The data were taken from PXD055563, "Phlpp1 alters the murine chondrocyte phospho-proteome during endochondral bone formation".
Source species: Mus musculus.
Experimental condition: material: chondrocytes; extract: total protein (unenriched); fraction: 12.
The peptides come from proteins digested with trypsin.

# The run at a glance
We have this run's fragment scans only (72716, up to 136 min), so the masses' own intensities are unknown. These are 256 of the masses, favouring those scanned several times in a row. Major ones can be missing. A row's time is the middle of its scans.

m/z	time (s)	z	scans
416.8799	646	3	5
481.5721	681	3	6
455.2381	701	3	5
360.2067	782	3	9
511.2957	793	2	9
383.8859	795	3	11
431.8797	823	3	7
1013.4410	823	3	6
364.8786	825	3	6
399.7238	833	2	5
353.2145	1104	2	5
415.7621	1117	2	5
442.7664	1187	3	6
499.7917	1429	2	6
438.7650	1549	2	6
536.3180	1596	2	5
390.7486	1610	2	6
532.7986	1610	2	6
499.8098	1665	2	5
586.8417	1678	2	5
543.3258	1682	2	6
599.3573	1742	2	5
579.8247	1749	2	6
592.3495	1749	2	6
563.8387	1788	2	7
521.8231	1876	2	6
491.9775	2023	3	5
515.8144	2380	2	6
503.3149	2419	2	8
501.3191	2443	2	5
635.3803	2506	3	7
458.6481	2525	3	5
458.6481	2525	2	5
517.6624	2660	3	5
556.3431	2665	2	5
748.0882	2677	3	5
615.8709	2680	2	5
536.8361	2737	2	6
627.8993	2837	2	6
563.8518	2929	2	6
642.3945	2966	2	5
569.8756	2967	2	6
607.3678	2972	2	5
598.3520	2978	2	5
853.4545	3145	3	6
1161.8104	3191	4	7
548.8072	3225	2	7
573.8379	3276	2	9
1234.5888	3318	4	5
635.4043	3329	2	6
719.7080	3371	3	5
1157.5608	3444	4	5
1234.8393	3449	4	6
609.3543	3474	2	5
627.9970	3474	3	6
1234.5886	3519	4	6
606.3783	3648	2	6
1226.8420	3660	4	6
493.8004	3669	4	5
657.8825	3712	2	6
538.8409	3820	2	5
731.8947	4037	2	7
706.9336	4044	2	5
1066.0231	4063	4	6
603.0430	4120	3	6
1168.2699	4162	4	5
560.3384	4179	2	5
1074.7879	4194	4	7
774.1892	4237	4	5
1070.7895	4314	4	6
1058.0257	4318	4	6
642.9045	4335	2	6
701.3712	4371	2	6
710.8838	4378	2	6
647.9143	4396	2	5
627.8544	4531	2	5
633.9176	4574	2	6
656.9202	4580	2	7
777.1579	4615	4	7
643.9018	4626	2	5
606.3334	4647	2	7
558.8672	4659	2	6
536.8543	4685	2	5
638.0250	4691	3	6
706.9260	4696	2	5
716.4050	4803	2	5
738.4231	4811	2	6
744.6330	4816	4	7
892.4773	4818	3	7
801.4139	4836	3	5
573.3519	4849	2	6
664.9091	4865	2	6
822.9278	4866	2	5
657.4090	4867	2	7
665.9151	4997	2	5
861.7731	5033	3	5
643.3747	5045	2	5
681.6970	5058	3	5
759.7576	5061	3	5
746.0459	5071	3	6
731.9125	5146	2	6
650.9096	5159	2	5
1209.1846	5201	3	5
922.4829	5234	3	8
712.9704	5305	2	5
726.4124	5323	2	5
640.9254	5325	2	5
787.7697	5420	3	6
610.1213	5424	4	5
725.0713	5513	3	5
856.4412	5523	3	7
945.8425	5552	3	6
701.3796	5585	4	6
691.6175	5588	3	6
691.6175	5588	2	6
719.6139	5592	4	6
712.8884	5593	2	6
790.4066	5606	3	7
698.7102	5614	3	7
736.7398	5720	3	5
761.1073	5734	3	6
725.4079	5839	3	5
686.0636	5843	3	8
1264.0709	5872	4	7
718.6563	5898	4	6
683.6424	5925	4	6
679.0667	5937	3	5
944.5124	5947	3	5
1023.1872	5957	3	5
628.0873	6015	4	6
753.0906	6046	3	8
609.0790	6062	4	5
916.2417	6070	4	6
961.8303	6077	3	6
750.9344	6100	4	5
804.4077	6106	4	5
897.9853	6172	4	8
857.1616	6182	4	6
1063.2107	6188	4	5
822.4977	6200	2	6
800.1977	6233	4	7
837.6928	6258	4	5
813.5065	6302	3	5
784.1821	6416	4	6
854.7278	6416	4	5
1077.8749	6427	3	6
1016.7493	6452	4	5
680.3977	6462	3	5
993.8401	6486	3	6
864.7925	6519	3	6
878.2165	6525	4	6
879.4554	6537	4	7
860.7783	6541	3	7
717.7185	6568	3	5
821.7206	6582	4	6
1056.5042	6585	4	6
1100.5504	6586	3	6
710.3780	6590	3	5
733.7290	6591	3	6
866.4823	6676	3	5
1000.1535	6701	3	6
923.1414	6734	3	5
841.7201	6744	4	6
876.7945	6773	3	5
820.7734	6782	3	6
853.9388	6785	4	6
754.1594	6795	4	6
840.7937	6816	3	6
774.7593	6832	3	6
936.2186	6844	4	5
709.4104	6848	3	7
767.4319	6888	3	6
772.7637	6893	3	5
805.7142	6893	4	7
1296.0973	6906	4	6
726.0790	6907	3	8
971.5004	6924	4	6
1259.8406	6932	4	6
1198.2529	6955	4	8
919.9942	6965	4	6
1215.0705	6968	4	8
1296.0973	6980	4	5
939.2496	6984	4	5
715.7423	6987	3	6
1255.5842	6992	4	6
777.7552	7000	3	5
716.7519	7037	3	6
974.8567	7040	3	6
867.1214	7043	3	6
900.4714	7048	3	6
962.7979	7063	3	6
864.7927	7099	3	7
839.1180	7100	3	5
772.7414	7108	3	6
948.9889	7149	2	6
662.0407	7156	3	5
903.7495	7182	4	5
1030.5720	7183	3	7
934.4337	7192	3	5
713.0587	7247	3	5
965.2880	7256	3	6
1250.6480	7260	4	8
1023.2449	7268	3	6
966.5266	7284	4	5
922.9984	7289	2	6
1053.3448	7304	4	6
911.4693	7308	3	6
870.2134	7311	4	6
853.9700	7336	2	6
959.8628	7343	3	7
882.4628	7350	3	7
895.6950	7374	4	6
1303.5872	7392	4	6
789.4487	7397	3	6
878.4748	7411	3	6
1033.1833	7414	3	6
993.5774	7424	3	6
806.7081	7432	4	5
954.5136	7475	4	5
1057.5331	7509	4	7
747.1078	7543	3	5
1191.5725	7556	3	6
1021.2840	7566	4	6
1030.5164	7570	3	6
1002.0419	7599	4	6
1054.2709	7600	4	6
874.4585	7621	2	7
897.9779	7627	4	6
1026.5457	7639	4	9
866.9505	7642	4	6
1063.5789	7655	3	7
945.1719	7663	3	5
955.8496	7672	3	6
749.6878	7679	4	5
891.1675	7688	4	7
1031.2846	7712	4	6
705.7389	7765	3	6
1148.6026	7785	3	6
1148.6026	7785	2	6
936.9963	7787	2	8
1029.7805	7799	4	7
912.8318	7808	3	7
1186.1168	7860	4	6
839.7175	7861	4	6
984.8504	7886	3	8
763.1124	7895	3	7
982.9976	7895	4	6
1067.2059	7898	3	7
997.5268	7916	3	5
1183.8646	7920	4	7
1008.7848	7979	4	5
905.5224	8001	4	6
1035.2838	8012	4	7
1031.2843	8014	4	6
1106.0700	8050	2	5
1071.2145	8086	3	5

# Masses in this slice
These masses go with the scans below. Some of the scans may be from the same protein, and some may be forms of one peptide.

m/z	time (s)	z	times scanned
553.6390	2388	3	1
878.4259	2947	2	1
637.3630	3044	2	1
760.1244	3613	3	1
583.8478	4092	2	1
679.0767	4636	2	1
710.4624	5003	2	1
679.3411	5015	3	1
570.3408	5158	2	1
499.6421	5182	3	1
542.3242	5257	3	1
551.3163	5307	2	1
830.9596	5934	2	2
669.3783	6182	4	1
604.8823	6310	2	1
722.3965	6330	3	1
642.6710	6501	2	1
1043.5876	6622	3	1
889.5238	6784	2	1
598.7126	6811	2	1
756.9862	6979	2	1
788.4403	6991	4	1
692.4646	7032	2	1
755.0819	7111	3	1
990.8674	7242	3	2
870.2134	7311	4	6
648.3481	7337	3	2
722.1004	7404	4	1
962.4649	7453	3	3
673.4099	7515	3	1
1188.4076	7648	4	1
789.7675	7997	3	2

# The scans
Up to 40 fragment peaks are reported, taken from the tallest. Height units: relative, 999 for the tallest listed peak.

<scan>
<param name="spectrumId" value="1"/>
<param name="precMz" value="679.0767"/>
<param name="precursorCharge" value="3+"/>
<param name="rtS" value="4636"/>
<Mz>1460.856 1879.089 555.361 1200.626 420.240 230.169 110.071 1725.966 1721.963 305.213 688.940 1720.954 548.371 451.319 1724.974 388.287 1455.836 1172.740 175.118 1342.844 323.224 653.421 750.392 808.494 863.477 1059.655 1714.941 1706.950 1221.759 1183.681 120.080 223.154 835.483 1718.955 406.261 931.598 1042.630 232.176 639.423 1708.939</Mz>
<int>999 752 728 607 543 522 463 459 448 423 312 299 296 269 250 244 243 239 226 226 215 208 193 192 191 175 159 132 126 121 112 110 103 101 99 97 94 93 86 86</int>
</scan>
Peak assignments: 451.319 y1; 548.371 y2; 931.598 y5; 1059.655 y6; 1172.740 y7; 1342.844 y9; 808.494 y12 2+; 420.240 b1; 750.392 b5; 863.477 b6; 1042.630 y6-NH3; 835.483 a6; 305.213 intact tag
Peptide matches:
* [TMTpro]-N[Deamidated]SSVGLIQLNRPK[TMTpro] 0.99
From: Enoyl-CoA hydratase, mitochondrial (Echs1, Q8BH95)

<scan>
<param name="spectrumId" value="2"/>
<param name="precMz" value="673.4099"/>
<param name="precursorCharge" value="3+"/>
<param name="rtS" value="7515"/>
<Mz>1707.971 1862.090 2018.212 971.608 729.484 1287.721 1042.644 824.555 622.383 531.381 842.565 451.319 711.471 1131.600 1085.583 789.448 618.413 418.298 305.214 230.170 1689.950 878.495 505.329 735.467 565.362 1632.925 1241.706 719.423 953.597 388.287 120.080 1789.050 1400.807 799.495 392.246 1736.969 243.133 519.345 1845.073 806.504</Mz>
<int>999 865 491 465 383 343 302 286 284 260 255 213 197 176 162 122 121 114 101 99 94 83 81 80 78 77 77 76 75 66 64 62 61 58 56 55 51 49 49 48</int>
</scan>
Peak assignments: 451.319 y1; 1287.721 y8; 1400.807 y9; 392.246 b1; 505.329 b2; 618.413 b3; 1241.706 b8; 2018.212 prec; 305.214 intact tag
Peptide matches:
* [TMTpro]-SLLIPYLDNLVK[TMTpro] and a sodium ion in place of a proton (+21.982 Da), position not fixed by the fragments 0.40
From: Importin-5 (Ipo5, Q8BKC5), if the peptide is right

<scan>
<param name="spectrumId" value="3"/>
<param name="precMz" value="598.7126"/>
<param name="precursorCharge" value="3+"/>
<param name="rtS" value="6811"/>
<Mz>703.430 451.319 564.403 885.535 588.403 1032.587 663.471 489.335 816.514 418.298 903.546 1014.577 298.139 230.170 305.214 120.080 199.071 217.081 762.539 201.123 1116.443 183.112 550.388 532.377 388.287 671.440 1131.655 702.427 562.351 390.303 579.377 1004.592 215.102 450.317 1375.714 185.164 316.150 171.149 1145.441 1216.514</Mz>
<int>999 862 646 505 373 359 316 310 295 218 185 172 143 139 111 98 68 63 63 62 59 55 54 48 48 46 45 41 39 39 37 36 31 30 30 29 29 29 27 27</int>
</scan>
Peak assignments: 451.319 y1; 564.403 y2; 663.471 y3; 762.539 y4; 418.298 b1; 489.335 b2; 588.403 b3; 703.430 b4; 816.514 b5; 903.546 b6; 1032.587 b7; 1131.655 b8; 885.535 b6-H2O; 1014.577 b7-H2O; 390.303 a1; 1004.592 a7; 183.112 internal-LS-H2O; 199.071 internal-SE-H2O; 201.123 internal-LS; 215.102 internal-VD; 217.081 internal-SE; 298.139 internal-DLS-H2O; 316.150 internal-DLS; 305.214 intact tag
Peptide matches:
* [TMTpro]-LAVDLSEVVIK[TMTpro] 0.99
From: Transformation/transcription domain-associated protein (Trrap, A0A1D5RLL4)

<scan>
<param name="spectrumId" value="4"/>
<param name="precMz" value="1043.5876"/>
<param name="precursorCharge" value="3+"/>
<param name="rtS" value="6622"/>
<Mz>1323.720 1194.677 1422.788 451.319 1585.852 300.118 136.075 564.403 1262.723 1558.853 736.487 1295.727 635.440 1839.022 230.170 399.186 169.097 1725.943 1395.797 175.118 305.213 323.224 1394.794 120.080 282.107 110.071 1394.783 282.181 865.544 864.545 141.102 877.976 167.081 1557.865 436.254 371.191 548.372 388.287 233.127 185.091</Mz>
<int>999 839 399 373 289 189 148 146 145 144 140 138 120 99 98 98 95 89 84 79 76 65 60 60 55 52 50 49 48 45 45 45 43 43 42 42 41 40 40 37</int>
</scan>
Peak assignments: 451.319 y1; 564.403 y2; 635.440 y3; 736.487 y4; 864.545 y5; 1262.723 y9; 1194.677 b8; 1323.720 b9; 1422.788 b10; 1585.852 b11; 1295.727 a9; 1394.794 a10; 1557.865 a11; 141.102 internal-PA-CO; 167.081 internal-PS-H2O; 169.097 internal-PA; 185.091 internal-PS; 282.107 internal-PSD-H2O; 282.181 internal-PAL; 300.118 internal-PSD; 399.186 internal-PSDV; 120.080 Imm-F; 136.075 Imm-Y; 305.213 intact tag; 865.544 y5 iso1; 1395.797 a10 iso1
Peptide matches:
* [TMTpro]-RLLSSAFDEVYPALPSDVQTAIK[TMTpro] 0.90
From: Importin-5 (Ipo5, Q8BKC5)

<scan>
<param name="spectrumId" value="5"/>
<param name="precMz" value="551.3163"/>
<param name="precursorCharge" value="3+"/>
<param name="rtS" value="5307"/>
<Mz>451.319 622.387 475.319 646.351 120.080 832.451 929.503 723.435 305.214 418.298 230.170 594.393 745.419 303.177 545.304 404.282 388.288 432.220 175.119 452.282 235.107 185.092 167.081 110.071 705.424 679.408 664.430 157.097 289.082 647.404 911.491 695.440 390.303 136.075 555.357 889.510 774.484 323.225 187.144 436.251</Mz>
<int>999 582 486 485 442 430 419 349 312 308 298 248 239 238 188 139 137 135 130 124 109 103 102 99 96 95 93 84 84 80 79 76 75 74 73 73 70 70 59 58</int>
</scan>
Peak assignments: 175.119 y1; 303.177 y2; 432.220 y3; 545.304 y4; 646.351 y5; 745.419 y6; 832.451 y7; 929.503 y8; 418.298 b1; 475.319 b2; 622.387 b3; 723.435 b4; 911.491 y8-H2O; 705.424 b4-H2O; 889.510 b6-H2O; 390.303 a1; 594.393 a3; 695.440 a4; 157.097 internal-PS-CO; 167.081 internal-PS-H2O; 185.092 internal-PS; 120.080 Imm-F; 305.214 intact tag
Peptide matches:
* [TMTpro]-LGFTPSVTIEQR 0.99
From: Transformation/transcription domain-associated protein (Trrap, A0A1D5RLL4)

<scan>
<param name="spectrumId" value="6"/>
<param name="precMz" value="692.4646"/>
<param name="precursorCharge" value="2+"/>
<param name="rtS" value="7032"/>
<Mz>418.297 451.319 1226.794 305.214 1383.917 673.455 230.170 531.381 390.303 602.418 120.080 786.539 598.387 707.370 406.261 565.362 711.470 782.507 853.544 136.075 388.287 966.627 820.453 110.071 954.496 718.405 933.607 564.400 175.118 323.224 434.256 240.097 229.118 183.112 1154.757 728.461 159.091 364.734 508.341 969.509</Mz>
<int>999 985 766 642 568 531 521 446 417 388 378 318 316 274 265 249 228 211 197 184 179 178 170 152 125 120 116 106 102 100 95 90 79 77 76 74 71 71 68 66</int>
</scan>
Peak assignments: 451.319 y1; 598.387 y2; 711.470 y3; 782.507 y4; 853.544 y5; 966.627 y6; 418.297 b1; 531.381 b2; 602.418 b3; 673.455 b4; 786.539 b5; 933.607 b6; 390.303 a1; 1383.917 prec; 120.080 Imm-F; 305.214 intact tag
Peptide matches:
* [TMTpro]-IIAALFK[TMTpro] 0.99
From: Transformation/transcription domain-associated protein (Trrap, A0A1D5RLL4)

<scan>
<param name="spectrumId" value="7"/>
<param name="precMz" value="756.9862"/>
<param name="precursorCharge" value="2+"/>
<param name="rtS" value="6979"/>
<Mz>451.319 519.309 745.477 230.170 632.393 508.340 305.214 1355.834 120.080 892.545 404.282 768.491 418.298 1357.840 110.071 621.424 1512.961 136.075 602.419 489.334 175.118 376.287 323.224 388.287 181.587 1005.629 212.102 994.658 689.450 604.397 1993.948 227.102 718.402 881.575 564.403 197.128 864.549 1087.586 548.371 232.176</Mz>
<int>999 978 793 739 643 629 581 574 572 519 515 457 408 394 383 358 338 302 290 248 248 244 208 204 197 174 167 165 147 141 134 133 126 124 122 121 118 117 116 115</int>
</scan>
Peak assignments: 451.319 y1; 508.340 y2; 621.424 y3; 768.491 y4; 881.575 y5; 994.658 y6; 404.282 b1; 519.309 b2; 632.393 b3; 745.477 b4; 892.545 b5; 1005.629 b6; 864.549 y5-NH3; 376.287 a1; 604.397 a3; 1512.961 prec; 120.080 Imm-F; 305.214 intact tag
Peptide matches:
* [TMTpro]-VDLLFLGK[TMTpro] 0.99
From: Electron transfer flavoprotein subunit beta (Etfb, Q9DCW4)

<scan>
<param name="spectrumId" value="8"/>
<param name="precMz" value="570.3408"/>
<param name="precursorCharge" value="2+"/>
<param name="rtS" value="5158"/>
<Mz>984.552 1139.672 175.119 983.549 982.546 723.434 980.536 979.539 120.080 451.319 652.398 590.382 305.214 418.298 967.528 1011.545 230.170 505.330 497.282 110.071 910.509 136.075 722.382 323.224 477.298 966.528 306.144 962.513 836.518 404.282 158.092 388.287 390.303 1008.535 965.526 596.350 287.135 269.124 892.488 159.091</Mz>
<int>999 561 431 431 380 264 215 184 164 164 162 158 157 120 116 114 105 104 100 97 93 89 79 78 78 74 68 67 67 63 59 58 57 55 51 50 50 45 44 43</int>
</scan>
Peak assignments: 175.119 y1; 722.382 y6; 418.298 b1; 505.330 b2; 652.398 b3; 723.434 b4; 836.518 b5; 158.092 y1-NH3; 287.135 y2-NH3; 390.303 a1; 1139.672 prec; 306.144 internal-SFA; 120.080 Imm-F; 305.214 intact tag
Peptide matches:
* [TMTpro]-LSFALER 0.85
From: CST complex subunit CTC1 (Ctc1, Q5SUQ9)

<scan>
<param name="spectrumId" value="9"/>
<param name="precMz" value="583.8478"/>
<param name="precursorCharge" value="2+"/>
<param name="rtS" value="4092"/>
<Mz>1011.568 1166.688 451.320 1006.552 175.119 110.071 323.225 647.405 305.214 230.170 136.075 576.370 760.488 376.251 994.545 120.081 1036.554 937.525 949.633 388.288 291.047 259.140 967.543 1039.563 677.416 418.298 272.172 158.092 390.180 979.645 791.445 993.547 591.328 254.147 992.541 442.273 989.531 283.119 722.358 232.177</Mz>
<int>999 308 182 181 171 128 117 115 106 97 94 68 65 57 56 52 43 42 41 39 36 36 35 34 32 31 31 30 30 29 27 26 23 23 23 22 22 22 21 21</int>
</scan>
Peak assignments: 175.119 y1; 591.328 y5; 791.445 y7; 376.251 b1; 576.370 b3; 647.405 b4; 760.488 b5; 158.092 y1-NH3; 259.140 y2-NH3; 390.180 y3-NH3; 1166.688 prec; 305.214 intact tag
Peptide matches:
* [TMTpro]-AVTAIMTR 0.99
From: Transformation/transcription domain-associated protein (Trrap, A0A1D5RLL4)

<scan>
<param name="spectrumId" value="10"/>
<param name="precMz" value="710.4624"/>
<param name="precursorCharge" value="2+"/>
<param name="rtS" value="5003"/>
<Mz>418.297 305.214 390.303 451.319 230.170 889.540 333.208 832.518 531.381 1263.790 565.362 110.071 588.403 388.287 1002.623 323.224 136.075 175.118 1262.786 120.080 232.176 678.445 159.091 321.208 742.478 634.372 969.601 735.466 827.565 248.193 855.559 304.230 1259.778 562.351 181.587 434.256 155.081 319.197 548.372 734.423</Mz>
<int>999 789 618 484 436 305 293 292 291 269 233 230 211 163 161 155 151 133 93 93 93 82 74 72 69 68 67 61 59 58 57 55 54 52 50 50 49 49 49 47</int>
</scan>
Peak assignments: 451.319 y1; 565.362 y2; 678.445 y3; 735.466 y4; 832.518 y5; 889.540 y6; 1002.623 y7; 418.297 b1; 531.381 b2; 588.403 b3; 742.478 b5; 855.559 b6; 969.601 b7; 390.303 a1; 827.565 a6; 155.081 internal-GP; 305.214 intact tag
Peptide matches:
* [TMTpro]-ILGPGLNK[TMTpro] 0.99
From: Large ribosomal subunit protein uL1 (Rpl10a, P53026)

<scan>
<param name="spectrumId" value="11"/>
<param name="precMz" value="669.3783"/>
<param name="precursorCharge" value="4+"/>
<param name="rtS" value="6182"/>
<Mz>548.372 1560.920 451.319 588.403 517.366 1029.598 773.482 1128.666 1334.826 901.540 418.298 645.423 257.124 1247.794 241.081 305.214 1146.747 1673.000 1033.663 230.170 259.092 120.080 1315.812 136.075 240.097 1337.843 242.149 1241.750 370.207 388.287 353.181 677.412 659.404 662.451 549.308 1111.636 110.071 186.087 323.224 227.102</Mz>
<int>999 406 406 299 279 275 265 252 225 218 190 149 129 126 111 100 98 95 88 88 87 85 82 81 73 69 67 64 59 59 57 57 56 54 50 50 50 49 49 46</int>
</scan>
Peak assignments: 451.319 y1; 548.372 y2; 677.412 y3; 418.298 b1; 517.366 b2; 588.403 b3; 645.423 b4; 773.482 b5; 901.540 b6; 1029.598 b7; 1128.666 b8; 1241.750 b9; 659.404 y3-H2O; 1111.636 b8-NH3; 186.087 internal-GQ; 227.102 internal-EP; 241.081 internal-EE-H2O; 242.149 internal-LQ; 257.124 internal-QQ; 259.092 internal-EE; 370.207 internal-LQQ; 305.214 intact tag
Peptide matches:
* [TMTpro]-LVAGQQQVLQQLEEEEPK[TMTpro] 0.99
From: 1-phosphatidylinositol 4,5-bisphosphate phosphodiesterase beta-3 (Plcb3, P51432)

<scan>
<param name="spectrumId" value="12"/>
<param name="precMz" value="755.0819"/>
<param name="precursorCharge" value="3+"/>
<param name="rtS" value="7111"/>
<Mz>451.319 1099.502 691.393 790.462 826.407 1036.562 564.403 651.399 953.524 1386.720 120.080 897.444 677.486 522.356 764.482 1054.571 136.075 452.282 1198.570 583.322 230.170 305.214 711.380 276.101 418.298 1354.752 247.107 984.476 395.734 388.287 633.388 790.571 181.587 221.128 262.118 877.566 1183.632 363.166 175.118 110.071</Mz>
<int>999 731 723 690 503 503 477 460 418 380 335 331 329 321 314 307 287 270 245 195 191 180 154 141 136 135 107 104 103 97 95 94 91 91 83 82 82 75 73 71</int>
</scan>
Peak assignments: 451.319 y1; 564.403 y2; 677.486 y3; 790.571 y4; 452.282 b1; 583.322 b2; 711.380 b3; 826.407 b4; 897.444 b5; 984.476 b6; 1099.502 b7; 1198.570 b8; 276.101 internal-M[Oxidation]Q; 120.080 Imm-F; 305.214 intact tag
Peptide matches:
* [TMTpro]-FMQDASDVM[Oxidation]QLLLK[TMTpro] 0.99
From: Importin-5 (Ipo5, Q8BKC5)
Apparently also in the isolation window: [TMTpro]-LSADVYTFNALIEAK[TMTpro], 3+, precursor 755.10. Ions: 522.356 y2; 651.399 y3; 691.393 b4; 764.482 y4; 790.462 b5; 877.566 y5; 953.524 b6; 1054.571 b7; 1386.720 b10

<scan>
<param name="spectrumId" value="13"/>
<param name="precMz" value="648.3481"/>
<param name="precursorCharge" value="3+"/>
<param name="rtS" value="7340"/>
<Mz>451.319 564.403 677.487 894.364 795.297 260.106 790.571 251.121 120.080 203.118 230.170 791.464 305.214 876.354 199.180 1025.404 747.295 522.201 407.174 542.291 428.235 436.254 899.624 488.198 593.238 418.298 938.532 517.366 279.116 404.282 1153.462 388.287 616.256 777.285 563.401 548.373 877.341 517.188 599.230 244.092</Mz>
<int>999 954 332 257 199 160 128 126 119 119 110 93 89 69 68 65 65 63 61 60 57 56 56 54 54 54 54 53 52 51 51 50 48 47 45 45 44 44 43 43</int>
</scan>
Relative to scan 12, the neutral mass is about 320.20 Da lighter. Shared peaks include scan 12's y1, y2, y3 and y4.
Peak assignments: 451.319 y1; 564.403 y2; 677.487 y3; 790.571 y4; 279.116 b2; 407.174 b3; 522.201 b4; 593.238 b5; 795.297 b7; 894.364 b8; 1025.404 b9; 1153.462 b10; 777.285 b7-H2O; 876.354 b8-H2O; 877.341 b8-NH3; 251.121 a2; 244.092 internal-QD; 260.106 internal-MQ; 120.080 Imm-F; 305.214 intact tag
Peptide matches:
* FMQDASDVMQLLLK[TMTpro] 0.99
From: Importin-5 (Ipo5, Q8BKC5)

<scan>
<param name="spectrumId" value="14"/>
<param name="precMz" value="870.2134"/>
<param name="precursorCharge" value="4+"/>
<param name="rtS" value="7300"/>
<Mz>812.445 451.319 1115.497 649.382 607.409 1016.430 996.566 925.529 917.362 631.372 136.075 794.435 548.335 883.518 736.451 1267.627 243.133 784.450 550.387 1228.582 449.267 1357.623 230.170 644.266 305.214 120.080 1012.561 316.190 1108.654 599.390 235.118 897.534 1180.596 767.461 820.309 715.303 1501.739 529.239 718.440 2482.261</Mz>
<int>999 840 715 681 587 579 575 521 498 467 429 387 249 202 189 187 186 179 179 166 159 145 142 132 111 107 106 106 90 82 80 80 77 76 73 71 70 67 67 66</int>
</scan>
Peak assignments: 451.319 y1; 550.387 y2; 607.409 y3; 736.451 y4; 883.518 y5; 1012.561 y6; 2482.261 y20; 449.267 b2; 548.335 b3; 649.382 b4; 812.445 b5; 925.529 b6; 996.566 b7; 718.440 y4-H2O; 631.372 b4-H2O; 794.435 b5-H2O; 784.450 a5; 897.534 a6; 243.133 internal-LE; 529.239 internal-PPGNY; 644.266 internal-PPGNYD; 120.080 Imm-F; 136.075 Imm-Y; 305.214 intact tag
Peptide matches:
* [TMTpro]-GSVTYIAPPGNYDASDVVLELEFEGVK[TMTpro] 0.90
From: V-type proton ATPase catalytic subunit A (Atp6v1a, P50516)

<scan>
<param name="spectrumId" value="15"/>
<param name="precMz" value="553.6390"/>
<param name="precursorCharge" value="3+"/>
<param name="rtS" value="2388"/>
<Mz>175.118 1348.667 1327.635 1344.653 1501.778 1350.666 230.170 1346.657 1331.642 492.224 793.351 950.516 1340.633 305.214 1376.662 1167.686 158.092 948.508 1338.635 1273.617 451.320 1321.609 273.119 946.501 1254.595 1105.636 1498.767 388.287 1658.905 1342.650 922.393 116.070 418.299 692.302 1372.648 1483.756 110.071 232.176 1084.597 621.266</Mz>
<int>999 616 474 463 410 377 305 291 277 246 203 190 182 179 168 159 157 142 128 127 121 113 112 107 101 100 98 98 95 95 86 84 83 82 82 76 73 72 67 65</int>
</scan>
Peak assignments: 175.118 y1; 492.224 y4; 621.266 y5; 692.302 y6; 793.351 y7; 922.393 y8; 1167.686 b5; 158.092 y1-NH3; 273.119 y2-NH3; 1658.905 prec; 305.214 intact tag
Peptide matches:
* [TMTpro]-K[TMTpro]ETAEMADR 0.99
From: Ras association (RalGDS/AF-6) and pleckstrin homology domains 1 (Raph1, F2Z3U3)

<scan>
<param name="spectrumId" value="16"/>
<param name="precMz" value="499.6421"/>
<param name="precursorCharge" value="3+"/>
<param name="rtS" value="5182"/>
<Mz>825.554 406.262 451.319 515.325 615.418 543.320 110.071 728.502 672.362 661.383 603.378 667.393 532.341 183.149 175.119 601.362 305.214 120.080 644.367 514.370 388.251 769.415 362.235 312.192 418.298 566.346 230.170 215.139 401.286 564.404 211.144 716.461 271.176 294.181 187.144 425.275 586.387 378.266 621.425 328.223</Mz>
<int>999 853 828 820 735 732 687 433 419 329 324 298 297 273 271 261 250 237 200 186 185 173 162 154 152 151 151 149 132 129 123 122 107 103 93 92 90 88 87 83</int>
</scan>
Peak assignments: 175.119 y1; 401.286 y3; 514.370 y4; 615.418 y5; 728.502 y6; 825.554 y7; 406.262 b1; 543.320 b2; 672.362 b3; 769.415 b4; 271.176 y2-NH3; 378.266 a1; 515.325 a2; 644.367 a3; 183.149 internal-PL-CO; 187.144 internal-LT-CO; 211.144 internal-PL; 215.139 internal-LT; 294.181 internal-PLT-H2O; 312.192 internal-PLT; 328.223 internal-LTL; 425.275 internal-PLTL; 110.071 Imm-H; 305.214 intact tag
Peptide matches:
* [TMTpro]-THEPLTLLLR 0.99
From: CST complex subunit CTC1 (Ctc1, Q5SUQ9)

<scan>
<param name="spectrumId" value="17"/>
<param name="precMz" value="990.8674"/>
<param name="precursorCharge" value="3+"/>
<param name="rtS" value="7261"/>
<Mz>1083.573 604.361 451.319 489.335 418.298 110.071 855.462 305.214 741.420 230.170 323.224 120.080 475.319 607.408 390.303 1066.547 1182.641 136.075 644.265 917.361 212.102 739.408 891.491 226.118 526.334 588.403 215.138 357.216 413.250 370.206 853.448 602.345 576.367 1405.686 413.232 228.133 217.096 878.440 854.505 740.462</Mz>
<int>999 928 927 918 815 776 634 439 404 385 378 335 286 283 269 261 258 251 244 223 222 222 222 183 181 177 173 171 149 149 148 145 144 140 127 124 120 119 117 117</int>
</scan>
Peak assignments: 451.319 y1; 607.408 y3; 418.298 b1; 489.335 b2; 740.462 b5; 854.505 b6; 1405.686 b11; 390.303 a1; 644.265 internal-PPGNYD; 120.080 Imm-F; 136.075 Imm-Y; 305.214 intact tag
Peptide matches:
* [TMTpro]-IAPPGNYDASDVVLELEFEGVK[TMTpro] 0.80
From: V-type proton ATPase catalytic subunit A (Atp6v1a, P50516), if the peptide is right

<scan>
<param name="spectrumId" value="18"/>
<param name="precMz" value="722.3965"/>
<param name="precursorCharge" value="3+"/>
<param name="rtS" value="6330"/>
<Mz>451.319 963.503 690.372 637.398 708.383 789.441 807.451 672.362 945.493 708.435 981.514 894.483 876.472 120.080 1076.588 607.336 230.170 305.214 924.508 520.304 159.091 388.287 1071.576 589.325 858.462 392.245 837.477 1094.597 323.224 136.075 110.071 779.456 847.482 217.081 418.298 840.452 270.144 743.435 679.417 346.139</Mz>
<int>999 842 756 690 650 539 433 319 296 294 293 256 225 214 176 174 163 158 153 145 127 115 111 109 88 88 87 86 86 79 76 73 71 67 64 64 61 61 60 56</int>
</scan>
Peak assignments: 451.319 y1; 637.398 y2; 708.435 y3; 837.477 y4; 924.508 y5; 1071.576 y6; 392.245 b1; 520.304 b2; 607.336 b3; 708.383 b4; 807.451 b5; 894.483 b6; 981.514 b7; 1094.597 b8; 589.325 b3-H2O; 690.372 b4-H2O; 789.441 b5-H2O; 876.472 b6-H2O; 963.503 b7-H2O; 1076.588 b8-H2O; 779.456 a5; 217.081 internal-SE; 120.080 Imm-F; 159.091 Imm-W; 305.214 intact tag
Peptide matches:
* [TMTpro]-SQSTVSSIFSEAWK[TMTpro] 0.99
From: Ras association (RalGDS/AF-6) and pleckstrin homology domains 1 (Raph1, F2Z3U3)

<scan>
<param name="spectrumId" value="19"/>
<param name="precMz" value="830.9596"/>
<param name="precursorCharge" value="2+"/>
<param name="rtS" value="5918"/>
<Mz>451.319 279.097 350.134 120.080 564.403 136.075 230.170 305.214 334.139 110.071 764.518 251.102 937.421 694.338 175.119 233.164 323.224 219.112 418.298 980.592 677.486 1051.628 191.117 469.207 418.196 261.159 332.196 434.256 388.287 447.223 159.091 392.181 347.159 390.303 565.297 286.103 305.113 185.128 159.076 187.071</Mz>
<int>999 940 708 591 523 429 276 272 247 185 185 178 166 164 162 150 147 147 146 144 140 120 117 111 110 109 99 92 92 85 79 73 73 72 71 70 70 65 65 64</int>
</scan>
Peak assignments: 451.319 y1; 564.403 y2; 677.486 y3; 764.518 y4; 980.592 y6; 1051.628 y7; 279.097 b2; 350.134 b3; 251.102 a2; 159.076 internal-AS; 185.128 internal-LA; 187.071 internal-DA; 191.117 internal-AF-CO; 219.112 internal-AF; 233.164 internal-FL-CO; 261.159 internal-FL; 332.196 internal-AFL; 334.139 internal-DAF; 447.223 internal-DAFL; 120.080 Imm-F; 136.075 Imm-Y; 305.214 intact tag
Peptide matches:
* YDAFLASESLIK[TMTpro] 0.99
From: Large ribosomal subunit protein uL1 (Rpl10a, P53026)

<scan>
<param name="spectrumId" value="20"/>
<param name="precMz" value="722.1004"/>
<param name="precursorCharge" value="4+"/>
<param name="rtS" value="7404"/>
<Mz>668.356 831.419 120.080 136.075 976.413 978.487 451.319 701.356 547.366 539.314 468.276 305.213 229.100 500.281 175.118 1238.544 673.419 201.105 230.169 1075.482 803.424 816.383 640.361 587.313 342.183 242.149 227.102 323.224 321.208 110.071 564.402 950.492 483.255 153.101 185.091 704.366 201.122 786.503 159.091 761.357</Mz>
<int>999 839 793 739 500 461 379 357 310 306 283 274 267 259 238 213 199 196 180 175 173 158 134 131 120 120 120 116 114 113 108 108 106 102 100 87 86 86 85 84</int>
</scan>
Peak assignments: 175.118 y1; 500.281 y4; 587.313 y5; 701.356 y6; 816.383 y7; 976.413 y8; 1075.482 y9; 1238.544 y10; 468.276 b1; 539.314 b2; 668.356 b3; 831.419 b4; 978.487 b5; 483.255 y4-NH3; 640.361 a3; 803.424 a4; 950.492 a5; 185.091 internal-SP; 201.105 internal-PM-CO; 201.122 internal-IS; 227.102 internal-PE; 229.100 internal-PM; 242.149 internal-LQ; 342.183 internal-PML; 120.080 Imm-F; 136.075 Imm-Y; 305.213 intact tag
Peptide matches:
* [TMTpro]-YAEYFISPMLQYVC[Carbamidomethyl]DNSPEVR 0.99
From: Importin-5 (Ipo5, Q8BKC5)

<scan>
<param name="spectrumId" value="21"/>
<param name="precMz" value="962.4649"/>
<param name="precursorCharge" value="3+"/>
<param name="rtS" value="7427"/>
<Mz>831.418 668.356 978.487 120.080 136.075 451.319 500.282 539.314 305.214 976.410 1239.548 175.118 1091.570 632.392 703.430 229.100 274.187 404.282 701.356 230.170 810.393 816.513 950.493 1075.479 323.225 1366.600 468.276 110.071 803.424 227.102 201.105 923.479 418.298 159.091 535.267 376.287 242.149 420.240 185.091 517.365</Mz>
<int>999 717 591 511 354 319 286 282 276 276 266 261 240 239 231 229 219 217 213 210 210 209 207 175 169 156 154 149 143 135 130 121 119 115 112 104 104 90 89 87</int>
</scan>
The same neutral mass as scan 20, in a different charge state and at about the same time. Shared peaks include that scan's b3, b4, b5, y1, y4, y6, y8 and y9.
Peak assignments: 175.118 y1; 274.187 y2; 500.282 y4; 701.356 y6; 976.410 y8; 1075.479 y9; 1366.600 y11; 468.276 b1; 539.314 b2; 668.356 b3; 831.418 b4; 978.487 b5; 1091.570 b6; 803.424 a4; 950.493 a5; 185.091 internal-SP; 201.105 internal-PM-CO; 227.102 internal-PE; 229.100 internal-PM; 242.149 internal-LQ; 120.080 Imm-F; 136.075 Imm-Y; 305.214 intact tag
Peptide matches:
* [TMTpro]-YAEYFISPMLQYVC[Carbamidomethyl]DNSPEVR 0.99
From: Importin-5 (Ipo5, Q8BKC5)

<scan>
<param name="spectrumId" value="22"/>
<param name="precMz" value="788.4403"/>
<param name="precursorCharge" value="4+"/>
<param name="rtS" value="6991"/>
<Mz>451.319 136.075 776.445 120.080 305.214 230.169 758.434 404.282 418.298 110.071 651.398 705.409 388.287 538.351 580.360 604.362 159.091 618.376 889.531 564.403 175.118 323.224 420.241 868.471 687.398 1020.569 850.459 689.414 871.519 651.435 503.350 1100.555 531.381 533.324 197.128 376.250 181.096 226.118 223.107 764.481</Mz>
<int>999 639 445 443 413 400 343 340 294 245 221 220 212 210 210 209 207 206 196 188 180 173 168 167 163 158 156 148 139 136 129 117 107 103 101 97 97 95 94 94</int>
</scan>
Peak assignments: 451.319 y1; 580.360 y2; 651.398 y3; 764.481 y4; 404.282 b1; 503.350 b2; 618.376 b3; 689.414 b4; 776.445 b5; 889.531 b6; 1020.569 b7; 758.434 b5-H2O; 871.519 b6-H2O; 305.214 intact tag
Peptide matches:
* [TMTpro]-VVDASIMPSVVSGNLNAPTVMIAEK[TMTpro] 0.90
From: Choline dehydrogenase, mitochondrial (Chdh, Q8BJ64)
Apparently also in the isolation window: [TMTpro]-DLATYYSYGDFLLSK[TMTpro], 3+, precursor 788.76. Ions: 533.324 b2; 538.351 y2; 604.362 b3; 651.435 y3; 705.409 b4; 868.471 b5

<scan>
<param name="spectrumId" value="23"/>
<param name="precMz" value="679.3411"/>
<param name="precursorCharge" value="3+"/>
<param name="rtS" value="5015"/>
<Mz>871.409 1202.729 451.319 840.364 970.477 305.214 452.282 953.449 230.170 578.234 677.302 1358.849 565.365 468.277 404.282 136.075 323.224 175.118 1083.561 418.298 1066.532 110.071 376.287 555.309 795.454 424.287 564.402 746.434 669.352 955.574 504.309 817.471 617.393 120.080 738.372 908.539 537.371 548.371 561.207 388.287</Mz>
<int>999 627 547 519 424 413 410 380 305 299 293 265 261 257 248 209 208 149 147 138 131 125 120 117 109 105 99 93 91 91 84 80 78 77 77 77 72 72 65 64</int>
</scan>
Peak assignments: 175.118 y1; 578.234 y5; 677.302 y6; 840.364 y7; 953.449 y8; 1066.532 y9; 468.277 b1; 555.309 b2; 669.352 b3; 871.409 b5; 970.477 b6; 1083.561 b7; 561.207 y5-NH3; 738.372 b4-H2O; 136.075 Imm-Y; 305.214 intact tag
Peptide matches:
* [TMTpro]-YSNSDVIIYVGC[Carbamidomethyl]GER 0.99
From: V-type proton ATPase catalytic subunit A (Atp6v1a, P50516)

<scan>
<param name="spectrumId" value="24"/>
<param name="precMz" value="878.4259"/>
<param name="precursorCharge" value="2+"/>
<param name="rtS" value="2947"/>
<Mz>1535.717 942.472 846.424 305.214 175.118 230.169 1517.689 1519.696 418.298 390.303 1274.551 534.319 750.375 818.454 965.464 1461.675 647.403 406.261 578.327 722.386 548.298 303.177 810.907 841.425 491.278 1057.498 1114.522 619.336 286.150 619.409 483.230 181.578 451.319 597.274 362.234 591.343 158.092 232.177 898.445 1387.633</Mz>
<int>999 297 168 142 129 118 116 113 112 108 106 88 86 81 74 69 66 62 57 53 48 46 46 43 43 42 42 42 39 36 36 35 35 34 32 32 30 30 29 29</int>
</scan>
Peak assignments: 175.118 y1; 303.177 y2; 418.298 b1; 578.327 b2; 750.375 b4; 965.464 b6; 158.092 y1-NH3; 286.150 y2-NH3; 841.425 y7-CH4SO; 942.472 y8-CH4SO; 1057.498 y9-CH4SO; 1114.522 y10-CH4SO; 1274.551 y11-CH4SO; 390.303 a1; 846.424 prec-CH4SO 2+; 305.214 intact tag
Peptide matches:
* [TMTpro]-LC[Carbamidomethyl]GDTNLNNM[Oxidation]QR 0.99
From: Importin-5 (Ipo5, Q8BKC5)

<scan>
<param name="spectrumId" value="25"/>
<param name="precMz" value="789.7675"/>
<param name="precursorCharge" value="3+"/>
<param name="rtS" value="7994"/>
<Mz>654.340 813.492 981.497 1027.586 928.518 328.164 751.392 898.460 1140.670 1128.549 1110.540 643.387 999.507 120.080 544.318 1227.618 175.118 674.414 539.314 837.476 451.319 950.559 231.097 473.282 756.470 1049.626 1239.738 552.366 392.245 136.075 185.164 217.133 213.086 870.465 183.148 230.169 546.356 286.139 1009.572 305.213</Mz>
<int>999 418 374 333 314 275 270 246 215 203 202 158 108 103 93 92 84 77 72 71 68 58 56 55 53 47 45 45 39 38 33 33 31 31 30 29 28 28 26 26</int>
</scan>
Peak assignments: 175.118 y1; 473.282 y4; 544.318 y5; 643.387 y6; 756.470 y7; 813.492 y8; 928.518 y9; 1027.586 y10; 1140.670 y11; 1239.738 y12; 392.245 b1; 539.314 b2; 654.340 b3; 751.392 b4; 898.460 b5; 999.507 b6; 1128.549 b7; 1227.618 b8; 1009.572 y10-H2O; 981.497 b6-H2O; 1110.540 b7-H2O; 870.465 a5; 213.086 internal-DP; 231.097 internal-TE; 286.139 internal-DGI; 120.080 Imm-F; 305.213 intact tag
Peptide matches:
* [TMTpro]-SFDPFTEVIVDGIVANALR 0.99
From: 1-phosphatidylinositol 4,5-bisphosphate phosphodiesterase beta-3 (Plcb3, P51432)
Apparently also in the isolation window: [TMTpro]-GALQYLVPILTQTLTK[TMTpro], 3+, precursor 789.82. Ions: 451.319 y1; 546.356 b3; 552.366 y2; 674.414 b4; 837.476 b5; 950.559 b6; 1049.626 b7

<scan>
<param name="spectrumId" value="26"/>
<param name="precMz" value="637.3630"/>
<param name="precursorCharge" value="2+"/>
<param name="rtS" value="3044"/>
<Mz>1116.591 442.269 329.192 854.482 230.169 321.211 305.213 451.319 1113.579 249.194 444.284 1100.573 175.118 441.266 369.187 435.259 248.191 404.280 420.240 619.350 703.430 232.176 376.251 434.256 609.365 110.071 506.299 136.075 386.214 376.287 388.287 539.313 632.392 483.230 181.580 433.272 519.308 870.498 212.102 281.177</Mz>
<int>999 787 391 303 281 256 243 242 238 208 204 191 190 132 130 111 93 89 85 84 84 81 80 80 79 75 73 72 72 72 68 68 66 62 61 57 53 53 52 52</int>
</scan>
Peak assignments: 175.118 y1; 386.214 y3; 854.482 y8; 420.240 b1; 519.308 b2; 632.392 b3; 703.430 b4; 369.187 y3-NH3; 483.230 y4-NH3; 870.498 b6-H2O; 305.213 intact tag
Peptide matches:
* [TMTpro]-DVLAANPNR 0.99
From: Transformation/transcription domain-associated protein (Trrap, A0A1D5RLL4)

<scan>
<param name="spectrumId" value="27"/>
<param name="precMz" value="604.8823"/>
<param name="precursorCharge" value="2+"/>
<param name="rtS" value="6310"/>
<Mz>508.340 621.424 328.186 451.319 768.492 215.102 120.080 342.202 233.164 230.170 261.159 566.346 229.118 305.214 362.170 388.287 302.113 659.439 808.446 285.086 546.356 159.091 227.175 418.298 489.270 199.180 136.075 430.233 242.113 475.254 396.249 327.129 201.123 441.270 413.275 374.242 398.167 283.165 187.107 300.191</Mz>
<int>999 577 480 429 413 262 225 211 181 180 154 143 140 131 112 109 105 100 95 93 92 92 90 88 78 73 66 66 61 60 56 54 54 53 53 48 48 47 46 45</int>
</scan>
Compared with scan 7, this peptide measures about 304.21 Da lighter. Shared peaks include that scan's y1, y2, y3 and y4. Moved by the same mass: scan 7's b2 to 215.102, b3 to 328.186, b4 to 441.270.
Peak assignments: 451.319 y1; 508.340 y2; 621.424 y3; 768.492 y4; 215.102 b2; 328.186 b3; 441.270 b4; 187.107 a2; 300.191 a3; 413.275 a4; 199.180 internal-LL-CO; 201.123 internal-DL-CO; 227.175 internal-LL; 229.118 internal-DL; 233.164 internal-LF-CO; 261.159 internal-LF; 342.202 internal-DLL; 374.242 internal-LLF; 489.270 internal-DLLF; 120.080 Imm-F; 305.214 intact tag
Peptide matches:
* VDLLFLGK[TMTpro] 0.99
From: Electron transfer flavoprotein subunit beta (Etfb, Q9DCW4)

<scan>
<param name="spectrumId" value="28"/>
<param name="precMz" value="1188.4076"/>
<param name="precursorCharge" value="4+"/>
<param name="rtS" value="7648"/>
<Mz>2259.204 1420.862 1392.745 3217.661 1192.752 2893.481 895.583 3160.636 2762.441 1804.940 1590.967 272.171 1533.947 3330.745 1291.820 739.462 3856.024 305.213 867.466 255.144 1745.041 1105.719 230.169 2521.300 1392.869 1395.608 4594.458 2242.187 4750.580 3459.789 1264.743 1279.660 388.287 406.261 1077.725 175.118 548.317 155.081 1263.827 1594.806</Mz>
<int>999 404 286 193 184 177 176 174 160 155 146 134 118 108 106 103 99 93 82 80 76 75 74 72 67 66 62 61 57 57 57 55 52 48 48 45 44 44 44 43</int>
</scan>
Peak assignments: 175.118 y1; 272.171 y2; 548.317 y4; 1279.660 y11; 1392.745 y12; 1594.806 y14; 1804.940 y16; 2259.204 y20; 2521.300 y22; 2762.441 y25; 2893.481 y26; 3160.636 y29; 3217.661 y30; 3330.745 y31; 3459.789 y32; 3856.024 y36; 406.261 b1; 895.583 b3; 1105.719 b5; 1192.752 b6; 1291.820 b7; 1420.862 b8; 1533.947 b9; 1590.967 b10; 1745.041 b12; 255.144 y2-NH3; 2242.187 y20-NH3; 1077.725 a5; 1263.827 a7; 1392.869 a8; 4750.580 prec; 155.081 internal-GP; 305.213 intact tag
Peptide matches:
* [TMTpro]-TGK[TMTpro]PLSVELGPGIMGAIFDGIQRPLSDISSQTQSIYIPR 0.99
From: V-type proton ATPase catalytic subunit A (Atp6v1a, P50516)

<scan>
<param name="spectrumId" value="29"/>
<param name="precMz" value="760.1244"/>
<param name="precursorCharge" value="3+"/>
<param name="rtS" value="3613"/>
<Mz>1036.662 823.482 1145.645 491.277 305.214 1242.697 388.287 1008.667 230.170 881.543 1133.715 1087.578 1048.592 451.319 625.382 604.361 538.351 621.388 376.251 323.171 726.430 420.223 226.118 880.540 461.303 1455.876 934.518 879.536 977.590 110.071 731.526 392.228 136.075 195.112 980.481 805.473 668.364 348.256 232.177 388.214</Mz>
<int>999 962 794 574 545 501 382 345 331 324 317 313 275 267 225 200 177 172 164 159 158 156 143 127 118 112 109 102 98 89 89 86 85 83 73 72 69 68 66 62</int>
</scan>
Peak assignments: 451.319 y1; 538.351 y2; 625.382 y3; 726.430 y4; 823.482 y5; 1048.592 y7; 1145.645 y8; 1242.697 y9; 376.251 b1; 491.277 b2; 604.361 b3; 1036.662 b4; 1133.715 b5; 1455.876 b8; 805.473 y5-H2O; 934.518 y6-NH3; 348.256 a1; 1008.667 a4; 195.112 internal-PP; 226.118 internal-PQ; 323.171 internal-PPQ; 420.223 internal-PPPQ; 305.214 intact tag
Peptide matches:
* [TMTpro]-ADLK[TMTpro]PPPQPTSSK[TMTpro] 0.99
From: CST complex subunit CTC1 (Ctc1, Q5SUQ9)

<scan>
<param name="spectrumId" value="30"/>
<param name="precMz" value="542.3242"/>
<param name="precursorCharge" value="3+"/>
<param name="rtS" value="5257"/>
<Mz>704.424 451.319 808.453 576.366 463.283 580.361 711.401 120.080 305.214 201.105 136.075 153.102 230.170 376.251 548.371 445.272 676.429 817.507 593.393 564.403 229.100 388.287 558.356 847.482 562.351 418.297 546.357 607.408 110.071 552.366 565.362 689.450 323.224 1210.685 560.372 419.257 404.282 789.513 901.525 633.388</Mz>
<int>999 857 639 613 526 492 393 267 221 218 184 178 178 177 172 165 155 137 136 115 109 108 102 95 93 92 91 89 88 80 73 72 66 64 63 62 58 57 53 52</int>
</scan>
Peak assignments: 451.319 y1; 580.361 y2; 711.401 y3; 808.453 y4; 376.251 b1; 463.283 b2; 576.366 b3; 704.424 b4; 817.507 b5; 562.351 y2-H2O; 445.272 b2-H2O; 558.356 b3-H2O; 548.371 a3; 676.429 a4; 789.513 a5; 201.105 internal-PM-CO; 229.100 internal-PM; 305.214 intact tag
Peptide matches:
* [TMTpro]-ASLQLPMEK[TMTpro] 0.99
From: Transformation/transcription domain-associated protein (Trrap, A0A1D5RLL4)

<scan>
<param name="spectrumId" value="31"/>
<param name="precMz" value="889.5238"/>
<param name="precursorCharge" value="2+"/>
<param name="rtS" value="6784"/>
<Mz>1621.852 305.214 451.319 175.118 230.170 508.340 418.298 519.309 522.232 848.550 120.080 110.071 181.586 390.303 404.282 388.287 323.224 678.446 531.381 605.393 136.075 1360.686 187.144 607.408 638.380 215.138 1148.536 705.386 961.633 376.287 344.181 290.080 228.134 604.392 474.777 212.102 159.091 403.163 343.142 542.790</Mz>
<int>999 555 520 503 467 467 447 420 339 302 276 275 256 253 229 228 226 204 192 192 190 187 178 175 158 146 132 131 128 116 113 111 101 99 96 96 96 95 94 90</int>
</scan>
Peak assignments: 451.319 y1; 508.340 y2; 607.408 y3; 678.446 y4; 848.550 y6; 961.633 y7; 215.138 b2; 344.181 b3; 187.144 a2; 228.134 internal-AVG; 403.163 internal-IEC[Carbamidomethyl]; 305.214 intact tag
Peptide matches:
* TIEC[Carbamidomethyl]ISLIGLAVGK[TMTpro] 0.99
From: Importin-5 (Ipo5, Q8BKC5)

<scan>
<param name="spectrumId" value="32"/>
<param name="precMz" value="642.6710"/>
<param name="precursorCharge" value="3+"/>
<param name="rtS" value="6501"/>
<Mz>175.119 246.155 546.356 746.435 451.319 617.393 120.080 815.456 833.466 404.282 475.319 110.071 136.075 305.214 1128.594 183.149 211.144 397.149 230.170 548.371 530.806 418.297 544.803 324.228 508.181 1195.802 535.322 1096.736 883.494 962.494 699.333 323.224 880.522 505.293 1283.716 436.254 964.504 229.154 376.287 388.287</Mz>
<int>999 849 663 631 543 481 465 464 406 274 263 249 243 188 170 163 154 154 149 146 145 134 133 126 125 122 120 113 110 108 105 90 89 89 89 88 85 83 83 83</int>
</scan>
Peak assignments: 175.119 y1; 246.155 y2; 397.149 y3; 962.494 y8; 404.282 b1; 475.319 b2; 546.356 b3; 617.393 b4; 746.435 b5; 833.466 b6; 964.504 b7; 508.181 y4-H2O; 815.456 b6-H2O; 376.287 a1; 183.149 internal-PL-CO; 211.144 internal-PL; 324.228 internal-PLL; 305.214 intact tag
Peptide matches:
* [TMTpro]-VAAAESMPLLLEC[Trioxidation]AR 0.90
From: Importin-5 (Ipo5, Q8BKC5)

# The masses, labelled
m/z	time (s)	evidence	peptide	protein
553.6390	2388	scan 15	[TMTpro]-K[TMTpro]ETAEMADR	Raph1
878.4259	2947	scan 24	[TMTpro]-LC[Carbamidomethyl]GDTNLNNM[Oxidation]QR	Ipo5
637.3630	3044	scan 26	[TMTpro]-DVLAANPNR	Trrap
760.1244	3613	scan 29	[TMTpro]-ADLK[TMTpro]PPPQPTSSK[TMTpro]	Ctc1
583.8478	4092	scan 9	[TMTpro]-AVTAIMTR	Trrap
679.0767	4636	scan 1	[TMTpro]-N[Deamidated]SSVGLIQLNRPK[TMTpro]	Echs1
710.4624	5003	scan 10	[TMTpro]-ILGPGLNK[TMTpro]	Rpl10a
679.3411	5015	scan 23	[TMTpro]-YSNSDVIIYVGC[Carbamidomethyl]GER	Atp6v1a
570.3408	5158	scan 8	[TMTpro]-LSFALER	Ctc1
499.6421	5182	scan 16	[TMTpro]-THEPLTLLLR	Ctc1
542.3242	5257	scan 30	[TMTpro]-ASLQLPMEK[TMTpro]	Trrap
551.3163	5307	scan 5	[TMTpro]-LGFTPSVTIEQR	Trrap
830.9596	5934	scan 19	YDAFLASESLIK[TMTpro]	Rpl10a
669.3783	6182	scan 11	[TMTpro]-LVAGQQQVLQQLEEEEPK[TMTpro]	Plcb3
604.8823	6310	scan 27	VDLLFLGK[TMTpro]	Etfb
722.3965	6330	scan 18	[TMTpro]-SQSTVSSIFSEAWK[TMTpro]	Raph1
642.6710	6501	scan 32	[TMTpro]-VAAAESMPLLLEC[Trioxidation]AR	Ipo5
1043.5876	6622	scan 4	[TMTpro]-RLLSSAFDEVYPALPSDVQTAIK[TMTpro]	Ipo5
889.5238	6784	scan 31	TIEC[Carbamidomethyl]ISLIGLAVGK[TMTpro]	Ipo5
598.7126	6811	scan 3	[TMTpro]-LAVDLSEVVIK[TMTpro]	Trrap
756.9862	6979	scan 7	[TMTpro]-VDLLFLGK[TMTpro]	Etfb
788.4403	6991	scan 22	[TMTpro]-VVDASIMPSVVSGNLNAPTVMIAEK[TMTpro]	Chdh
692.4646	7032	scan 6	[TMTpro]-IIAALFK[TMTpro]	Trrap
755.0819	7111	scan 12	[TMTpro]-FMQDASDVM[Oxidation]QLLLK[TMTpro]	Ipo5
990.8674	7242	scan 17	[TMTpro]-IAPPGNYDASDVVLELEFEGVK[TMTpro] (uncertain)	Atp6v1a, if the peptide is right
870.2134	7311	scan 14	[TMTpro]-GSVTYIAPPGNYDASDVVLELEFEGVK[TMTpro]	Atp6v1a
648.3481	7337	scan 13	FMQDASDVMQLLLK[TMTpro]	Ipo5
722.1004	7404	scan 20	[TMTpro]-YAEYFISPMLQYVC[Carbamidomethyl]DNSPEVR	Ipo5
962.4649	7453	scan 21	[TMTpro]-YAEYFISPMLQYVC[Carbamidomethyl]DNSPEVR	Ipo5
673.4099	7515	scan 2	[TMTpro]-SLLIPYLDNLVK[TMTpro], carrying a sodium ion in place of a proton (+21.982 Da) at an undetermined site (only a guess)	Ipo5, if the peptide is right
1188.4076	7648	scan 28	[TMTpro]-TGK[TMTpro]PLSVELGPGIMGAIFDGIQRPLSDISSQTQSIYIPR	Atp6v1a
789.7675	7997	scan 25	[TMTpro]-SFDPFTEVIVDGIVANALR	Plcb3

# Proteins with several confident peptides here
- Scans 3, 5, 6, 9, 26 and 30: 6 peptides of Transformation/transcription domain-associated protein (Trrap, A0A1D5RLL4). These scans cover residues 934-942, 1387-1393, 1603-1611, 1993-2004, 2006-2016 and 3814-3821 of its 3859 residues.
- Scans 4, 12, 13, 20, 21, 24, 31 and 32: 6 peptides of Importin-5 (Ipo5, Q8BKC5). These scans cover residues 68-90, 265-276, 557-570, 573-586, 721-735 and 902-922 of its 1097 residues. Scan 2 may belong here too.
- Scans 8, 16 and 29: 3 peptides of CST complex subunit CTC1 (Ctc1, Q5SUQ9). These scans cover residues 327-339, 1129-1138 and 1152-1158 of its 1212 residues.
- Scans 10 and 19: 2 peptides of Large ribosomal subunit protein uL1 (Rpl10a, P53026). These scans cover residues 107-118 and 123-130 of its 217 residues.
- Scans 11 and 25: 2 peptides of 1-phosphatidylinositol 4,5-bisphosphate phosphodiesterase beta-3 (Plcb3, P51432). These scans cover residues 712-730 and 1150-1167 of its 1234 residues.
- Scans 14, 23 and 28: 3 peptides of V-type proton ATPase catalytic subunit A (Atp6v1a, P50516). These scans cover residues 82-120, 174-200 and 266-280 of its 617 residues. Scan 17 may belong here too.
- Scans 15 and 18: 2 peptides of Ras association (RalGDS/AF-6) and pleckstrin homology domains 1 (Raph1, F2Z3U3). These scans cover residues 372-380 and 570-583 of its 1266 residues.